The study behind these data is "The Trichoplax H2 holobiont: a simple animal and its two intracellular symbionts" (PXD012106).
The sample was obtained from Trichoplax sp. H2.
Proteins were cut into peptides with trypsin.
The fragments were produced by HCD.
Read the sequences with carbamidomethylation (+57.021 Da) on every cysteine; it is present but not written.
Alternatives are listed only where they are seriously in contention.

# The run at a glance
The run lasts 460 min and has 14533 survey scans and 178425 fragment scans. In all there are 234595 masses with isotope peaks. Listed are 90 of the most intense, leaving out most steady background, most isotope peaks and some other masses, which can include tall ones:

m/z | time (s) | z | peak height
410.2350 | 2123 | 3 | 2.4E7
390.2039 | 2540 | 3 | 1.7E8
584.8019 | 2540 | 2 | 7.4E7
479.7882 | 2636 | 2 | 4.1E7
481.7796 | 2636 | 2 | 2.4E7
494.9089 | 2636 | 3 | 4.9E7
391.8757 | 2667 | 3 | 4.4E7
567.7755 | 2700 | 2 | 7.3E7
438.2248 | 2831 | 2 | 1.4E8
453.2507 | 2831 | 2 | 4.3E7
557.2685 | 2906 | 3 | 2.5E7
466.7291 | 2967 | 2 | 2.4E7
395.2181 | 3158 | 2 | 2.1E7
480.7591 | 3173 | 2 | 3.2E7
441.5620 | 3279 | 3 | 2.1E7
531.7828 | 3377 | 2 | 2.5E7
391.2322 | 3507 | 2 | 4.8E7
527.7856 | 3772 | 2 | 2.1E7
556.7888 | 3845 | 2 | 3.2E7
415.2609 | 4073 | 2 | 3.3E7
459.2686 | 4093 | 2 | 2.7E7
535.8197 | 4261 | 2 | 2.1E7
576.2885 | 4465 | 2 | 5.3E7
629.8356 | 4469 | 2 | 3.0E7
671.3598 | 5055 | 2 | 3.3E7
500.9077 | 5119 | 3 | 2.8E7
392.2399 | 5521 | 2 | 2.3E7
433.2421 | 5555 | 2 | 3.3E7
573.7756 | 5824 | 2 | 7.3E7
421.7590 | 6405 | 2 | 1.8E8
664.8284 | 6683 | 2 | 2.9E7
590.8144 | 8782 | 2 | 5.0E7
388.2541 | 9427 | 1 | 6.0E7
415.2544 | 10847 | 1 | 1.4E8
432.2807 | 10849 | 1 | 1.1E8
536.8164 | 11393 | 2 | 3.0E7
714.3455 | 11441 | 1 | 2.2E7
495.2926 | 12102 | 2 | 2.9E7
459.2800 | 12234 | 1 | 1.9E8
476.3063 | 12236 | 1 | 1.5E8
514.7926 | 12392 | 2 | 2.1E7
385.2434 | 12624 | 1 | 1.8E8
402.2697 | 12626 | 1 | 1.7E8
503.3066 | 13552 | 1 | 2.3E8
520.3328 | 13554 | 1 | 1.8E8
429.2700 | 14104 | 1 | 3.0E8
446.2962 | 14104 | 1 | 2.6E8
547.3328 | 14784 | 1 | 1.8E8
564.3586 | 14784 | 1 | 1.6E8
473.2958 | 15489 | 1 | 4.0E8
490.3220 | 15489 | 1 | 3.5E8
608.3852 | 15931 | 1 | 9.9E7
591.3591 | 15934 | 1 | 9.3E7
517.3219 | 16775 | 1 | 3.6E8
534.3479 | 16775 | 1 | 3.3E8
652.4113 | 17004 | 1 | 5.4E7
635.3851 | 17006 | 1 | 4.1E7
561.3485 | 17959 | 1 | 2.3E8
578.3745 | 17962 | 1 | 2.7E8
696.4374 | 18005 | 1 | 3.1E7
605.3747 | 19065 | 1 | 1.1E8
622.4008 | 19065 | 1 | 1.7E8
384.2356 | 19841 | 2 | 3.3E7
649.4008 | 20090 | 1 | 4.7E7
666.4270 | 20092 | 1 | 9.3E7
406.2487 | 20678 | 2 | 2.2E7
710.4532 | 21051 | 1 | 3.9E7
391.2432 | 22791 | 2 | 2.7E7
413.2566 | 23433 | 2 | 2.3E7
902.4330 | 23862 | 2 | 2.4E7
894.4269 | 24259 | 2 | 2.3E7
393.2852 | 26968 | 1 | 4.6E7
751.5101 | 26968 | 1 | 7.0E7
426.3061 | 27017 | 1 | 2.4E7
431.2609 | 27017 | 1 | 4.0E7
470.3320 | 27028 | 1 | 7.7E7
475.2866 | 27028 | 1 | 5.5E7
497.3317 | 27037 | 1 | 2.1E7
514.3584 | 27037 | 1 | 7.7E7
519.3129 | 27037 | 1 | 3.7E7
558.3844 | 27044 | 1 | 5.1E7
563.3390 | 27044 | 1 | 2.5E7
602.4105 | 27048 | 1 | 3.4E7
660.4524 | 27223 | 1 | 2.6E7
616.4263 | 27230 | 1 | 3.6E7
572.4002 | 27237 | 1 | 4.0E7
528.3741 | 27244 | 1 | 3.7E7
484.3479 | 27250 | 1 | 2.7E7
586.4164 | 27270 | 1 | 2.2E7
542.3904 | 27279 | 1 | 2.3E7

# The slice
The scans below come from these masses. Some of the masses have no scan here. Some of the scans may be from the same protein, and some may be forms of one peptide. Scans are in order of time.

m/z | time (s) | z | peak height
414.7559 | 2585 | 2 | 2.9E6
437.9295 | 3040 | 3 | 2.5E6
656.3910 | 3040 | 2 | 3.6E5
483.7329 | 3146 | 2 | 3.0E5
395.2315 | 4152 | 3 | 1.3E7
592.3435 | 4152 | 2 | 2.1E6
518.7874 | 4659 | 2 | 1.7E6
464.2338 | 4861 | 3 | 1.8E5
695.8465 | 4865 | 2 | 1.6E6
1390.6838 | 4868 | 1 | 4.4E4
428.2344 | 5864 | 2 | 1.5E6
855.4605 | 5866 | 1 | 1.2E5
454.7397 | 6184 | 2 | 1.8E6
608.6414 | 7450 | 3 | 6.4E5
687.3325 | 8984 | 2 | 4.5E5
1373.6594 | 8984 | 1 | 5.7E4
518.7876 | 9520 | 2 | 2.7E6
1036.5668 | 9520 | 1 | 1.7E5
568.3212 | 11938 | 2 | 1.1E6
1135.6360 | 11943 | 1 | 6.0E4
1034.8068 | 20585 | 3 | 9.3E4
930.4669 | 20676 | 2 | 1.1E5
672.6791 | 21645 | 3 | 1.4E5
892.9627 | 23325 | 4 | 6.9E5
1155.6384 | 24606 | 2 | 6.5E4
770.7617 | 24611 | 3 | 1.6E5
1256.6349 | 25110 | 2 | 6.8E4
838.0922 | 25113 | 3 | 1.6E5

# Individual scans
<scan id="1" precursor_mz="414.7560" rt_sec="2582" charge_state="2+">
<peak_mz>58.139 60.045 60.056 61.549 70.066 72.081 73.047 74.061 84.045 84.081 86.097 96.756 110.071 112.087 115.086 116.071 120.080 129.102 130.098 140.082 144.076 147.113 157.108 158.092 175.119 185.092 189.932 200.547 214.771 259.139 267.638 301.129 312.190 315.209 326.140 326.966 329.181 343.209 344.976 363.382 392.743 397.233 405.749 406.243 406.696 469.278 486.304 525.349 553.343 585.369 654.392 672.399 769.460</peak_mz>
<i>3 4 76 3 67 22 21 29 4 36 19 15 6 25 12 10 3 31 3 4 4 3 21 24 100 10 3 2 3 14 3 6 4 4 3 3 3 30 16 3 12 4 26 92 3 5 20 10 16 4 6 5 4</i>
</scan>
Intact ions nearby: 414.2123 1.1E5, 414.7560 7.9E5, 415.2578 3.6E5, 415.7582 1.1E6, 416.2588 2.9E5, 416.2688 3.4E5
Proposed sequence: RSVPLTR
Conf.: firm, 99%
Source protein: Large ribosomal subunit protein uL23 N-terminal domain-containing protein (TRIADDRAFT_36440, B3S688, Trichoplax adhaerens)
Peaks accounted for:
60.045  imm S
70.066  imm P
72.081  imm V
74.061  imm T
86.097  imm L/I
112.087  imm R-NH3
157.108  y1-H2O
158.092  y1-NH3
175.119  y1
259.139  y2-NH3
312.190  internal-PLT
315.209  a3
343.209  b3
405.749  precursor-H2O^2
406.243  precursor-NH3^2
469.278  y4-NH3
486.304  y4
525.349  a5
553.343  b5
585.369  y5
654.392  b6
672.399  y6

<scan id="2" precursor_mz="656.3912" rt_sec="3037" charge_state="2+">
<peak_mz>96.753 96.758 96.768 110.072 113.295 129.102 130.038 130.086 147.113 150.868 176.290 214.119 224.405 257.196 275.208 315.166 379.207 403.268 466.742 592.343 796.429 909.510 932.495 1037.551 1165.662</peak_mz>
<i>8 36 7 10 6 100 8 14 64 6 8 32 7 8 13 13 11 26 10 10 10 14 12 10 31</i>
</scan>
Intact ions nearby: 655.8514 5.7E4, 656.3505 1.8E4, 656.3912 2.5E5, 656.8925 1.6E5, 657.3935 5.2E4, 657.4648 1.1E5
Proposed sequence: VNTLIRPDGAKK
Conf.: good, 90%
Source protein: Large ribosomal subunit protein uL23 N-terminal domain-containing protein (TRIADDRAFT_36440, B3S688, Trichoplax adhaerens)
Peaks accounted for:
129.102  y1-H2O
130.086  y1-NH3
147.113  y1
214.119  b2
257.196  y2-H2O
275.208  y2
315.166  b3
403.268  y4
909.510  b8
1165.662  b11

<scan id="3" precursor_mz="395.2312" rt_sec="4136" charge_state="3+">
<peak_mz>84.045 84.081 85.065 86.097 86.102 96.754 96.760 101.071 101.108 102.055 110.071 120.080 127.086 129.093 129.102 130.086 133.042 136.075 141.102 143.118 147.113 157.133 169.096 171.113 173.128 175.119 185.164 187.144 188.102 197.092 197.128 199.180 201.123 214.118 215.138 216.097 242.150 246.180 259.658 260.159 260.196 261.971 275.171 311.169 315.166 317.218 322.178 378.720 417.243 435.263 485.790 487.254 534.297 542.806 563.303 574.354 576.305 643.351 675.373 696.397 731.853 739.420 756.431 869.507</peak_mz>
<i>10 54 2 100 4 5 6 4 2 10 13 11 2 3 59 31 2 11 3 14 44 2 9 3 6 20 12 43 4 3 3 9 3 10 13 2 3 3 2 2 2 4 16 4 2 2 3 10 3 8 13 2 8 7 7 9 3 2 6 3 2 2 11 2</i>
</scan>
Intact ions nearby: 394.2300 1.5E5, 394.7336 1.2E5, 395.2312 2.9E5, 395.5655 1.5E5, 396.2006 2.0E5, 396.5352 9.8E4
Compared with scan 2, the neutral mass is about 128.10 Da lighter. Recurring here: scan 2's b2, b3 and y1. Shifted by that mass: that scan's y4 to 275.171 (y3 here).
Proposed sequence: VNTLIRPDGAK
Conf.: firm, 99%
Source protein: Large ribosomal subunit protein uL23 N-terminal domain-containing protein (TRIADDRAFT_36440, B3S688, Trichoplax adhaerens)
Peaks accounted for:
84.081  imm K-NH3
86.097  imm L/I
101.108  imm K
129.102  y1-H2O
130.086  y1-NH3
147.113  y1
187.144  internal-TL-CO
188.102  internal-NT-CO
197.092  b2-NH3
197.128  internal-TL-H2O
201.123  y2-NH3
214.118  b2
215.138  internal-TL
216.097  internal-NT
275.171  y3
315.166  b3
322.178  y6^2
378.720  y7^2
435.263  y8^2
485.790  y9^2
487.254  y5
534.297  y10-NH3^2
542.806  y10^2
643.351  y6
739.420  y7-NH3
756.431  y7
869.507  y8

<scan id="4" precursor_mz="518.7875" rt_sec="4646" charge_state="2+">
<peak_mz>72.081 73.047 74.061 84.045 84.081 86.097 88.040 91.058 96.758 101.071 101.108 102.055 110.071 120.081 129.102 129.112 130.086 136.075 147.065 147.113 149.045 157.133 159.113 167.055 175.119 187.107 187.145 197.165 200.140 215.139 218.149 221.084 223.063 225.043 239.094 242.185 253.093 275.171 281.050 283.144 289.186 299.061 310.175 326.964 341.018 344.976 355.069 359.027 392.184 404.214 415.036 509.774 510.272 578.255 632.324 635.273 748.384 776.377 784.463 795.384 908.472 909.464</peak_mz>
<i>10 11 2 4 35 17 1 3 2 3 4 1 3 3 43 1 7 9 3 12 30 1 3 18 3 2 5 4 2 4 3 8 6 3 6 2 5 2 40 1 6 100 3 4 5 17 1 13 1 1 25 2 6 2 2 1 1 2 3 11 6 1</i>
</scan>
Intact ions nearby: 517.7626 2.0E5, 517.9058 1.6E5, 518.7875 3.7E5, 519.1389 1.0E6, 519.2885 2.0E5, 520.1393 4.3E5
Proposed sequence: KLYDIDAAK
Conf.: firm, 99%
Source protein: Large ribosomal subunit protein uL23 N-terminal domain-containing protein (TRIADDRAFT_36440, B3S688, Trichoplax adhaerens)
Peaks accounted for:
84.081  imm K-NH3
86.097  imm L/I
88.040  imm D
101.108  a1
129.102  y1-H2O
130.086  y1-NH3
136.075  imm Y
147.113  y1
200.140  y2-H2O
218.149  y2
242.185  b2
289.186  y3
404.214  y4
509.774  precursor-H2O^2
510.272  precursor-NH3^2
632.324  y6
748.384  b6
795.384  y7
908.472  y8

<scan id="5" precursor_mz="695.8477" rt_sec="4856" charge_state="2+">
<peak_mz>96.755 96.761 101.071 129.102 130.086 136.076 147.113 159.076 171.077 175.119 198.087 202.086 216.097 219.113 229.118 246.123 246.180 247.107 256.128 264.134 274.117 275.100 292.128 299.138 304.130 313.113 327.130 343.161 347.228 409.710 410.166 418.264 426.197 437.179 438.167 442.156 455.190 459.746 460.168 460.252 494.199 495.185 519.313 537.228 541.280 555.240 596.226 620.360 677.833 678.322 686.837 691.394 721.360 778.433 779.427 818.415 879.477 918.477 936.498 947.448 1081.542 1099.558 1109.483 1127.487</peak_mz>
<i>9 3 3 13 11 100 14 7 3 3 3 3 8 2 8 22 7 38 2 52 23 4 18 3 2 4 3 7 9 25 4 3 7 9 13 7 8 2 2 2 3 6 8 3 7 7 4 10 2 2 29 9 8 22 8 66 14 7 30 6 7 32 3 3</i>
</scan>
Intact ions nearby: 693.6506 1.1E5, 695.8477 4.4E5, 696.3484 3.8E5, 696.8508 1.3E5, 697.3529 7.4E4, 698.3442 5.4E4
Proposed sequence: QYYGTSATTATVK
Conf.: firm, 99%
Source protein: Glycosyl hydrolase family 13 catalytic domain-containing protein (TRIADDRAFT_51166, B3SCR2, Trichoplax adhaerens)
Peaks accounted for:
101.071  a1
129.102  y1-H2O
130.086  y1-NH3
136.076  imm Y
147.113  y1
159.076  internal-GT
246.180  y2
264.134  a2
274.117  b2-H2O
275.100  b2-NH3
292.128  b2
299.138  internal-YY-CO
327.130  internal-YY
347.228  y3
418.264  y4
437.179  b3-H2O
438.167  b3-NH3
455.190  b3
459.746  y10-H2O^2
494.199  b4-H2O
495.185  b4-NH3
519.313  y5
541.280  y11-H2O^2
596.226  b5-NH3
620.360  y6
686.837  precursor-H2O^2
691.394  y7
778.433  y8
879.477  y9
918.477  y10-H2O
936.498  y10
1081.542  y11-H2O
1099.558  y11
1127.487  b11-H2O

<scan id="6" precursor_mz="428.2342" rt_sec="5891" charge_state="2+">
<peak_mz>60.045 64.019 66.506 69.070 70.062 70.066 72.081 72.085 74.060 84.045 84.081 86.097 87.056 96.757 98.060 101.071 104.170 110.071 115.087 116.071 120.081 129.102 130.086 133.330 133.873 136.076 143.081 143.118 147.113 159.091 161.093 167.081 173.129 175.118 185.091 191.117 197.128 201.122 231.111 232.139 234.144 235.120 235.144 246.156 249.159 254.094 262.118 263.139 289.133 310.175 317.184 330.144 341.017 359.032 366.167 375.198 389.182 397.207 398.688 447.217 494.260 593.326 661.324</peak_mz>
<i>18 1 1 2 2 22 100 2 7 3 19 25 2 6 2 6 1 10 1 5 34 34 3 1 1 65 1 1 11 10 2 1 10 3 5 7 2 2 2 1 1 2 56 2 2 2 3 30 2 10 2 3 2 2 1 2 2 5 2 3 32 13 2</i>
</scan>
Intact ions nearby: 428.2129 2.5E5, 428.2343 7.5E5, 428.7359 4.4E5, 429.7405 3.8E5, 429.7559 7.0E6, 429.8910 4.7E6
Proposed sequence: VYVPSYK
Conf.: firm, 98%
Source protein: Glycosyl hydrolase family 13 catalytic domain-containing protein (TRIADDRAFT_51166, B3SCR2, Trichoplax adhaerens)
Peaks accounted for:
60.045  imm S
70.066  imm P
72.081  imm V
84.081  imm K-NH3
129.102  y1-H2O
130.086  y1-NH3
136.076  imm Y
147.113  y1
167.081  internal-PS-H2O
185.091  internal-PS
197.128  internal-VP
235.144  a2
263.139  b2
310.175  y2
397.207  y3
494.260  y4
593.326  y5

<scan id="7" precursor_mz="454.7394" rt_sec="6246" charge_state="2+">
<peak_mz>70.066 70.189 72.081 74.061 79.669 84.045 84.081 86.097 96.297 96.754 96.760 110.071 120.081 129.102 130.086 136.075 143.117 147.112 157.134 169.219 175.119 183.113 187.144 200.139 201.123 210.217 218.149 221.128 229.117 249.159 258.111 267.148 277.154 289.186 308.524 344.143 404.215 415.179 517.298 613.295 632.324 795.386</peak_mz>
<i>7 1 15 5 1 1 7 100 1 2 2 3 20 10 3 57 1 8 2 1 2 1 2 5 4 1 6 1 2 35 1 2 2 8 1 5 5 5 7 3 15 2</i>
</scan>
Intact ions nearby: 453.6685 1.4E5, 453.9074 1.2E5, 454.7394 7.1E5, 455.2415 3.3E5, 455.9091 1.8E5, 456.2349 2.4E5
Relative to scan 4, this peptide measures about 128.10 Da lighter. The peaks in common include that scan's y1, y2, y3, y4, y6 and y7.
Proposed sequence: LYDIDAAK
Conf.: firm, 99%
Source protein: Large ribosomal subunit protein uL23 N-terminal domain-containing protein (TRIADDRAFT_36440, B3S688, Trichoplax adhaerens)
Peaks accounted for:
84.081  imm K-NH3
86.097  imm L/I
129.102  y1-H2O
130.086  y1-NH3
136.075  imm Y
147.112  y1
200.139  y2-H2O
201.123  y2-NH3
218.149  y2
229.117  internal-DI
249.159  a2
277.154  b2
289.186  y3
344.143  internal-DID
404.215  y4
415.179  internal-DIDA
517.298  y5
632.324  y6
795.386  y7

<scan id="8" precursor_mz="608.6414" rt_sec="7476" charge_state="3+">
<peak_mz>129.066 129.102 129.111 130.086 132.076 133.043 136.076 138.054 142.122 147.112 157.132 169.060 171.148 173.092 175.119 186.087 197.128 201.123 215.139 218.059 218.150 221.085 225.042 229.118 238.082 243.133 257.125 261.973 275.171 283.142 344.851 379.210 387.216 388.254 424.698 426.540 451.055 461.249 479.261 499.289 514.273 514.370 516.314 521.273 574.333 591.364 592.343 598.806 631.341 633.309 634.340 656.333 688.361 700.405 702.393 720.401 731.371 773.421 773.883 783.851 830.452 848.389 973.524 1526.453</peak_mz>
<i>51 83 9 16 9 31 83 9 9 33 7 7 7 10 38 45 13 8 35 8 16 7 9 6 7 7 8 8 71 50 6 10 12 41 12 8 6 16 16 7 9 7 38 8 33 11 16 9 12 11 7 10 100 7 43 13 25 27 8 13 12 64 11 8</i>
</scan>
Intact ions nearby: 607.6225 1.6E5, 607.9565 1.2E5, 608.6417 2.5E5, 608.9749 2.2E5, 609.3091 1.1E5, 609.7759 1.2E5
Proposed sequence: EIVHLQAGQCGN(deam)QIGAK
Conf.: firm, 98%
Source protein: Tubulin beta chain (TRIADDRAFT_63686, B3RQ31, Trichoplax adhaerens)
Peaks accounted for:
129.066  internal-AG
129.102  y1-H2O
130.086  y1-NH3
133.043  imm C(cam)
147.112  y1
186.087  internal-GQ
201.123  y2-NH3
215.139  a2
218.059  internal-CG
218.150  y2
243.133  b2
257.125  internal-QAG
275.171  y3
379.210  internal-HLQ
387.216  b7-H2O^2
388.254  y4
424.698  y8^2
461.249  b4-H2O
479.261  b4
499.289  y5-NH3
516.314  y5
574.333  b5-H2O
592.343  b5
631.341  y6
688.361  y7
702.393  b6-H2O
720.401  b6
773.421  b7-H2O
830.452  b8-H2O
848.389  y8

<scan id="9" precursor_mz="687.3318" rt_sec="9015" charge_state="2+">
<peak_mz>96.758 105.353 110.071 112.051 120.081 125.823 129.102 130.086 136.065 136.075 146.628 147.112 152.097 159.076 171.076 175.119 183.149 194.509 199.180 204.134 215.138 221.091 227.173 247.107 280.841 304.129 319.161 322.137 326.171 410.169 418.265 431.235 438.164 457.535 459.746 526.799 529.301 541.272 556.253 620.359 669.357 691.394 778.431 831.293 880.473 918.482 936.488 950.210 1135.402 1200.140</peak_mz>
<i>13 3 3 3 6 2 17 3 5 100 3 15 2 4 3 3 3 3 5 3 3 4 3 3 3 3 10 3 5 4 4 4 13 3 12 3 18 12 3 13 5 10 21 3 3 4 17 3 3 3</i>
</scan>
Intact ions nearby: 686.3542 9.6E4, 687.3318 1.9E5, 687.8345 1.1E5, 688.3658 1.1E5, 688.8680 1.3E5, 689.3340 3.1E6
Relative to scan 5, the neutral mass is about 17.03 Da lighter. Recurring here: that scan's y1, y4, y6, y7, y8 and y10. Moved by the same mass: that scan's b3 to 438.164.
Proposed sequence: (pyro)-QYYGTSATTATVK
Conf.: firm, 99%
Source protein: Glycosyl hydrolase family 13 catalytic domain-containing protein (TRIADDRAFT_51166, B3SCR2, Trichoplax adhaerens)
Peaks accounted for:
129.102  y1-H2O
130.086  y1-NH3
136.075  imm Y
147.112  y1
159.076  internal-GT
221.091  internal-YG
247.107  a2
304.129  internal-YGT-H2O
322.137  internal-YGT
410.169  a3
418.265  y4
431.235  y9-H2O^2
438.164  b3
459.746  y10-H2O^2
541.272  y11-H2O^2
620.359  y6
691.394  y7
778.431  y8
918.482  y10-H2O
936.488  y10

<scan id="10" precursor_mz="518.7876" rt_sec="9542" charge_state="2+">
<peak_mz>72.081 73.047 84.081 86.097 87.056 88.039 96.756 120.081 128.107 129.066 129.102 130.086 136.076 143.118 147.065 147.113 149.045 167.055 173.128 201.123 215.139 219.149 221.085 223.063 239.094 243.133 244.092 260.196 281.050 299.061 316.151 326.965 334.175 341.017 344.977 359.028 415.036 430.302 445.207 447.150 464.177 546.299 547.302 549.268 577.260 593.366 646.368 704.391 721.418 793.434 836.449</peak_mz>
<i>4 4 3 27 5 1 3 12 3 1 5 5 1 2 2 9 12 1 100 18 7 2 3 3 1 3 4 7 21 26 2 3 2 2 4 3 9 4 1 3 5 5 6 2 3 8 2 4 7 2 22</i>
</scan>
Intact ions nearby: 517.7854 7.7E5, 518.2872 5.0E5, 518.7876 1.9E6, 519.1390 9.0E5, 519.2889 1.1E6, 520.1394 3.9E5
Proposed sequence: SLDQYGIIK
Conf.: firm, 99%
Source protein: Large ribosomal subunit protein uL23 N-terminal domain-containing protein (TRIADDRAFT_36440, B3S688, Trichoplax adhaerens)
Peaks accounted for:
84.081  imm K-NH3
86.097  imm L/I
88.039  imm D
129.102  y1-H2O
130.086  y1-NH3
136.076  imm Y
147.113  y1
173.128  a2
201.123  b2
244.092  internal-DQ
260.196  y2
316.151  b3
334.175  internal-YGI
430.302  y4
464.177  internal-DQYG
593.366  y5
704.391  y6-NH3
721.418  y6
836.449  y7

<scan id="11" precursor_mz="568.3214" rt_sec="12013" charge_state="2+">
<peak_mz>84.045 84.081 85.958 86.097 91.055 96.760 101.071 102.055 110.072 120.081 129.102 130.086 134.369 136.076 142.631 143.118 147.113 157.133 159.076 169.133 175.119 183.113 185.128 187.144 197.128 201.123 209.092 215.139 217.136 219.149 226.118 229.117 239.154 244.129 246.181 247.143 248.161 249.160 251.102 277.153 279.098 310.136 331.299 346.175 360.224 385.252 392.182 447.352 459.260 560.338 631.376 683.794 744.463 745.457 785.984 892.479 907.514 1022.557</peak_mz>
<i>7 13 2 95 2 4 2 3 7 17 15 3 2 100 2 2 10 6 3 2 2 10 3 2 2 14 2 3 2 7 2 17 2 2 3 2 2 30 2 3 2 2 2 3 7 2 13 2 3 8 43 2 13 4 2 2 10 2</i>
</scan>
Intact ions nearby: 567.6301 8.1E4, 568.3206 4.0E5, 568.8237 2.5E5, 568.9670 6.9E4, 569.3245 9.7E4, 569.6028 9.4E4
Proposed sequence: LDYIASLNVK
Conf.: firm, 99%
Source protein: Glycosyl hydrolase family 13 catalytic domain-containing protein (TRIADDRAFT_51166, B3SCR2, Trichoplax adhaerens)
Peaks accounted for:
84.081  imm K-NH3
86.097  imm L/I
129.102  y1-H2O
130.086  y1-NH3
136.076  imm Y
147.113  y1
157.133  internal-IA-CO
159.076  internal-AS
185.128  internal-IA
201.123  a2
229.117  b2
246.181  y2
249.160  internal-YI-CO
251.102  internal-DY-CO
277.153  internal-YI
279.098  internal-DY
360.224  y3
392.182  b3
560.338  y5
631.376  y6
744.463  y7
907.514  y8
1022.557  y9

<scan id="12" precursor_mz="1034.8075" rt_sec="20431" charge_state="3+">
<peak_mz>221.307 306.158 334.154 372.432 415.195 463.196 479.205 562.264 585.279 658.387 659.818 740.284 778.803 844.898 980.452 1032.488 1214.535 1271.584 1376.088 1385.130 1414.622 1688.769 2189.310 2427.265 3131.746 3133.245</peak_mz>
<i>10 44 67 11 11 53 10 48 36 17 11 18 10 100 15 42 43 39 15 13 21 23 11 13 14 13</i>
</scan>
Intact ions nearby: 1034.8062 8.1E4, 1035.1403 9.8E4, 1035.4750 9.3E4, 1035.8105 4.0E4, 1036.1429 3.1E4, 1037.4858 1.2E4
Proposed sequence: FWEVISDEHGVDPTGTYHGDSDLQLER
Conf.: good, 90%
Source protein: Tubulin beta chain (TRIADDRAFT_63686, B3RQ31, Trichoplax adhaerens)
Peaks accounted for:
306.158  a2
334.154  b2
415.195  internal-WEV
463.196  b3
562.264  b4
585.279  y10^2
658.387  y5
844.898  y15^2
980.452  y18^2
1032.488  y9
1214.535  y22^2
1385.130  y25^2
1414.622  b12
1688.769  y15

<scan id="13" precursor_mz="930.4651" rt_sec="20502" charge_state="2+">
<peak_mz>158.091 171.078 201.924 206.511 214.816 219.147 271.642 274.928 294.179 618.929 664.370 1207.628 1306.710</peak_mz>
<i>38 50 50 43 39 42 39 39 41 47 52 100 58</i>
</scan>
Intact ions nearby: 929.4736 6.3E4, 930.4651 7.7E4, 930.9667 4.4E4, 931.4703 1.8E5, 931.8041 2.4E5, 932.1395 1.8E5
Proposed sequence: MSSTFVGNSTAIQELFK
Conf.: good, 90%
Source protein: Tubulin beta chain (TRIADDRAFT_63686, B3RQ31, Trichoplax adhaerens)
Peaks accounted for:
294.179  y2
664.370  y5
1207.628  y11
1306.710  y12

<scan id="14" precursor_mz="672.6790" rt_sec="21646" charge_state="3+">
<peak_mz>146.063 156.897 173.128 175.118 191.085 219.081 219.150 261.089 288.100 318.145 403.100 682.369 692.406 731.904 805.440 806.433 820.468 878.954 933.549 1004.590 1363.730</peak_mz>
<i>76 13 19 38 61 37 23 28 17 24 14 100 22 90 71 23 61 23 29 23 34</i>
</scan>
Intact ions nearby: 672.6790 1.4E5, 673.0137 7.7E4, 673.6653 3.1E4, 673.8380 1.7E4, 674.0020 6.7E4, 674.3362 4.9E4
Proposed sequence: MSSTFVGNSTAIQELFKR
Conf.: firm, 99%
Source protein: Tubulin beta chain (TRIADDRAFT_63686, B3RQ31, Trichoplax adhaerens)
Peaks accounted for:
175.118  y1
191.085  a2
219.081  b2
288.100  b3-H2O
682.369  y12^2
692.406  y5
731.904  y13^2
805.440  y14^2
820.468  y6
933.549  y7
1004.590  y8
1363.730  y12

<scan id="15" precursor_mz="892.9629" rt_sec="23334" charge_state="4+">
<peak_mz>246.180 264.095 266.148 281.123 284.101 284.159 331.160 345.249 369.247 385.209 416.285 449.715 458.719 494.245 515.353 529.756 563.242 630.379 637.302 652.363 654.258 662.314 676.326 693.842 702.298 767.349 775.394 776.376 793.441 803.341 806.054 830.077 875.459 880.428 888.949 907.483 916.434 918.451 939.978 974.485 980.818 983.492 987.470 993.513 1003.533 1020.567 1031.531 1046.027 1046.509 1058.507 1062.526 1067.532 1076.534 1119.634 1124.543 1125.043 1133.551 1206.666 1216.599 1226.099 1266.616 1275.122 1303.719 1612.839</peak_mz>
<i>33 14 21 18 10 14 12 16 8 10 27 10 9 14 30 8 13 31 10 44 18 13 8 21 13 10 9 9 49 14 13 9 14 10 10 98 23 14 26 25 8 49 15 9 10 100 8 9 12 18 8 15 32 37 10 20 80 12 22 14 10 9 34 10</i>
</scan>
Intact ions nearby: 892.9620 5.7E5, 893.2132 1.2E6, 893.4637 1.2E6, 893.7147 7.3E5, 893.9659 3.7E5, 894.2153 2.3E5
Proposed sequence: no reliable match

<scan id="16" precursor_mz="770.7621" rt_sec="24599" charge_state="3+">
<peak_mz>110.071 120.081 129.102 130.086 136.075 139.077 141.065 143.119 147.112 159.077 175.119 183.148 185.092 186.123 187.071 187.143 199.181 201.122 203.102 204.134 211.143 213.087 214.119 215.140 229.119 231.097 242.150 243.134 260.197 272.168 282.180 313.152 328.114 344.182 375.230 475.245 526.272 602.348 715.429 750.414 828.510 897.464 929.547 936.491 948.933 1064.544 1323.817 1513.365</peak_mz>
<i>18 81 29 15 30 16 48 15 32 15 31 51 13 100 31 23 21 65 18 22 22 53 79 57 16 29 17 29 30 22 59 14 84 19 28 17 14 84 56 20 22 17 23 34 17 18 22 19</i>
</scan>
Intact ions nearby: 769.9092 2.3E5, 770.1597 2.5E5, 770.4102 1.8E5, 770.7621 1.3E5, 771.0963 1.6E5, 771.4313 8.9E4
Proposed sequence: NVIDSCQGLPLAITLIGGLDLK
Conf.: good, 90%
Source protein: APAF-1 helical domain-containing protein (TRIADDRAFT_62462, B3SDV6, Trichoplax adhaerens)
Peaks accounted for:
129.102  y1-H2O
130.086  y1-NH3
147.112  y1
186.123  a2
214.119  b2
260.197  y2
282.180  internal-PLA
375.230  y3
602.348  y6
715.429  y7
828.510  y8
1323.817  y13

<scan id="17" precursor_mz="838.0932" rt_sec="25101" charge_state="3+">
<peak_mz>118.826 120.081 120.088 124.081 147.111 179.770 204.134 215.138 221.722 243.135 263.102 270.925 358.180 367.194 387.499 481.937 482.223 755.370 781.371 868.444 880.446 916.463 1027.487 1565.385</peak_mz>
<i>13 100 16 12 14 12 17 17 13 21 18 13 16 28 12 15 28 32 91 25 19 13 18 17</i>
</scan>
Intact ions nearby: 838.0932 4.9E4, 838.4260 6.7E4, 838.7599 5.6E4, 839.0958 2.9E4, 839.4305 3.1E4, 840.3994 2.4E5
Proposed sequence: NPQTTVNIFDLIEFVGIEDYGK
Conf.: good, 90%
Source protein: APAF-1 helical domain-containing protein (TRIADDRAFT_62462, B3SDV6, Trichoplax adhaerens)
Peaks accounted for:
120.081  imm F
147.111  y1
204.134  y2
215.138  internal-IE-CO
243.135  internal-IE
263.102  internal-FD
367.194  y3
482.223  y4
755.370  b7
781.371  y7
868.444  b8
880.446  y8

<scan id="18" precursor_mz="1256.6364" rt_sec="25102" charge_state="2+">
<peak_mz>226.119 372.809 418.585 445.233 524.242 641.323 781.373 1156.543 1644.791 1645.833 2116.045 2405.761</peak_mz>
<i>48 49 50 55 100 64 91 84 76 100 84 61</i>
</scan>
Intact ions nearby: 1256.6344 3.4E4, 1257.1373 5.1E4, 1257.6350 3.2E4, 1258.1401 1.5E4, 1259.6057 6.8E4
Proposed sequence: NPQTTVNIFDLIEFVGIEDYGK
Conf.: tentative, 60%
Runners-up: anything else (tentative, 40%)
Source protein: APAF-1 helical domain-containing protein (TRIADDRAFT_62462, B3SDV6, Trichoplax adhaerens), if the peptide is right
Peaks accounted for:
226.119  internal-PQ
524.242  b5-H2O
641.323  b6
781.373  y7
1156.543  y10
1644.791  y14

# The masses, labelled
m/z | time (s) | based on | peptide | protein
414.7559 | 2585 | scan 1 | RSVPLTR | Large ribosomal subunit protein uL23 N-terminal domain-containing protein (B3S688)
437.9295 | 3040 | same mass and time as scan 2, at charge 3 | VNTLIRPDGAKK | Large ribosomal subunit protein uL23 N-terminal domain-containing protein (B3S688)
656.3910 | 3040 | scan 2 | VNTLIRPDGAKK | Large ribosomal subunit protein uL23 N-terminal domain-containing protein (B3S688)
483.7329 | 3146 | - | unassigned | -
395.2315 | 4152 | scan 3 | VNTLIRPDGAK | Large ribosomal subunit protein uL23 N-terminal domain-containing protein (B3S688)
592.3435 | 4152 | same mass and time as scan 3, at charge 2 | VNTLIRPDGAK | Large ribosomal subunit protein uL23 N-terminal domain-containing protein (B3S688)
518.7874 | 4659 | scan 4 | KLYDIDAAK | Large ribosomal subunit protein uL23 N-terminal domain-containing protein (B3S688)
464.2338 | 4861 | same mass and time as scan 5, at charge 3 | QYYGTSATTATVK | Glycosyl hydrolase family 13 catalytic domain-containing protein (B3SCR2)
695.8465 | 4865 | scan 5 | QYYGTSATTATVK | Glycosyl hydrolase family 13 catalytic domain-containing protein (B3SCR2)
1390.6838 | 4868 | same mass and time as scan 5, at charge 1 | QYYGTSATTATVK | Glycosyl hydrolase family 13 catalytic domain-containing protein (B3SCR2)
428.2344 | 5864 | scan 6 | VYVPSYK | Glycosyl hydrolase family 13 catalytic domain-containing protein (B3SCR2)
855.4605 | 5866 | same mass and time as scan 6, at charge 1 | VYVPSYK | Glycosyl hydrolase family 13 catalytic domain-containing protein (B3SCR2)
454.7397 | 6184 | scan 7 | LYDIDAAK | Large ribosomal subunit protein uL23 N-terminal domain-containing protein (B3S688)
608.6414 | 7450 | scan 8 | EIVHLQAGQCGN(deam)QIGAK | Tubulin beta chain (B3RQ31)
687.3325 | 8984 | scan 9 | (pyro)-QYYGTSATTATVK | Glycosyl hydrolase family 13 catalytic domain-containing protein (B3SCR2)
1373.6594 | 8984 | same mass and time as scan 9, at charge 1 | (pyro)-QYYGTSATTATVK | Glycosyl hydrolase family 13 catalytic domain-containing protein (B3SCR2)
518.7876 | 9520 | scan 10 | SLDQYGIIK | Large ribosomal subunit protein uL23 N-terminal domain-containing protein (B3S688)
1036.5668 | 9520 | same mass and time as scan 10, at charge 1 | SLDQYGIIK | Large ribosomal subunit protein uL23 N-terminal domain-containing protein (B3S688)
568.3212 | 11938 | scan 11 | LDYIASLNVK | Glycosyl hydrolase family 13 catalytic domain-containing protein (B3SCR2)
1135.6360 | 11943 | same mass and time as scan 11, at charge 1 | LDYIASLNVK | Glycosyl hydrolase family 13 catalytic domain-containing protein (B3SCR2)
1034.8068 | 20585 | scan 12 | FWEVISDEHGVDPTGTYHGDSDLQLER | Tubulin beta chain (B3RQ31)
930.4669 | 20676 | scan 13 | MSSTFVGNSTAIQELFK | Tubulin beta chain (B3RQ31)
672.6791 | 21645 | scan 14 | MSSTFVGNSTAIQELFKR | Tubulin beta chain (B3RQ31)
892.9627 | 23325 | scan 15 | unassigned | -
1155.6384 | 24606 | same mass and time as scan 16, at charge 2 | NVIDSCQGLPLAITLIGGLDLK | APAF-1 helical domain-containing protein (B3SDV6)
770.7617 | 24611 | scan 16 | NVIDSCQGLPLAITLIGGLDLK | APAF-1 helical domain-containing protein (B3SDV6)
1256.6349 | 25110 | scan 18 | NPQTTVNIFDLIEFVGIEDYGK (uncertain) | APAF-1 helical domain-containing protein (B3SDV6), if the peptide is right
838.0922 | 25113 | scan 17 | NPQTTVNIFDLIEFVGIEDYGK | APAF-1 helical domain-containing protein (B3SDV6)

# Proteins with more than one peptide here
- Scans 1, 2, 3, 4, 7 and 10: 6 peptides of Large ribosomal subunit protein uL23 N-terminal domain-containing protein (TRIADDRAFT_36440, B3S688, Trichoplax adhaerens). These scans cover residues 59-74 and 111-131 of its 152 residues.
- Scans 5, 6, 9 and 11: 3 peptides of Glycosyl hydrolase family 13 catalytic domain-containing protein (TRIADDRAFT_51166, B3SCR2, Trichoplax adhaerens). These scans cover residues 20-26, 43-52 and 480-492 of its 502 residues.
- Scans 8, 12, 13 and 14: 4 peptides of Tubulin beta chain (TRIADDRAFT_63686, B3RQ31, Trichoplax adhaerens). These scans cover residues 3-46 and 363-380 of its 447 residues.
- Scans 16 and 17: 2 peptides of APAF-1 helical domain-containing protein (TRIADDRAFT_62462, B3SDV6, Trichoplax adhaerens). These scans cover residues 68-89 and 748-769 of its 1033 residues. Scan 18 may belong here too.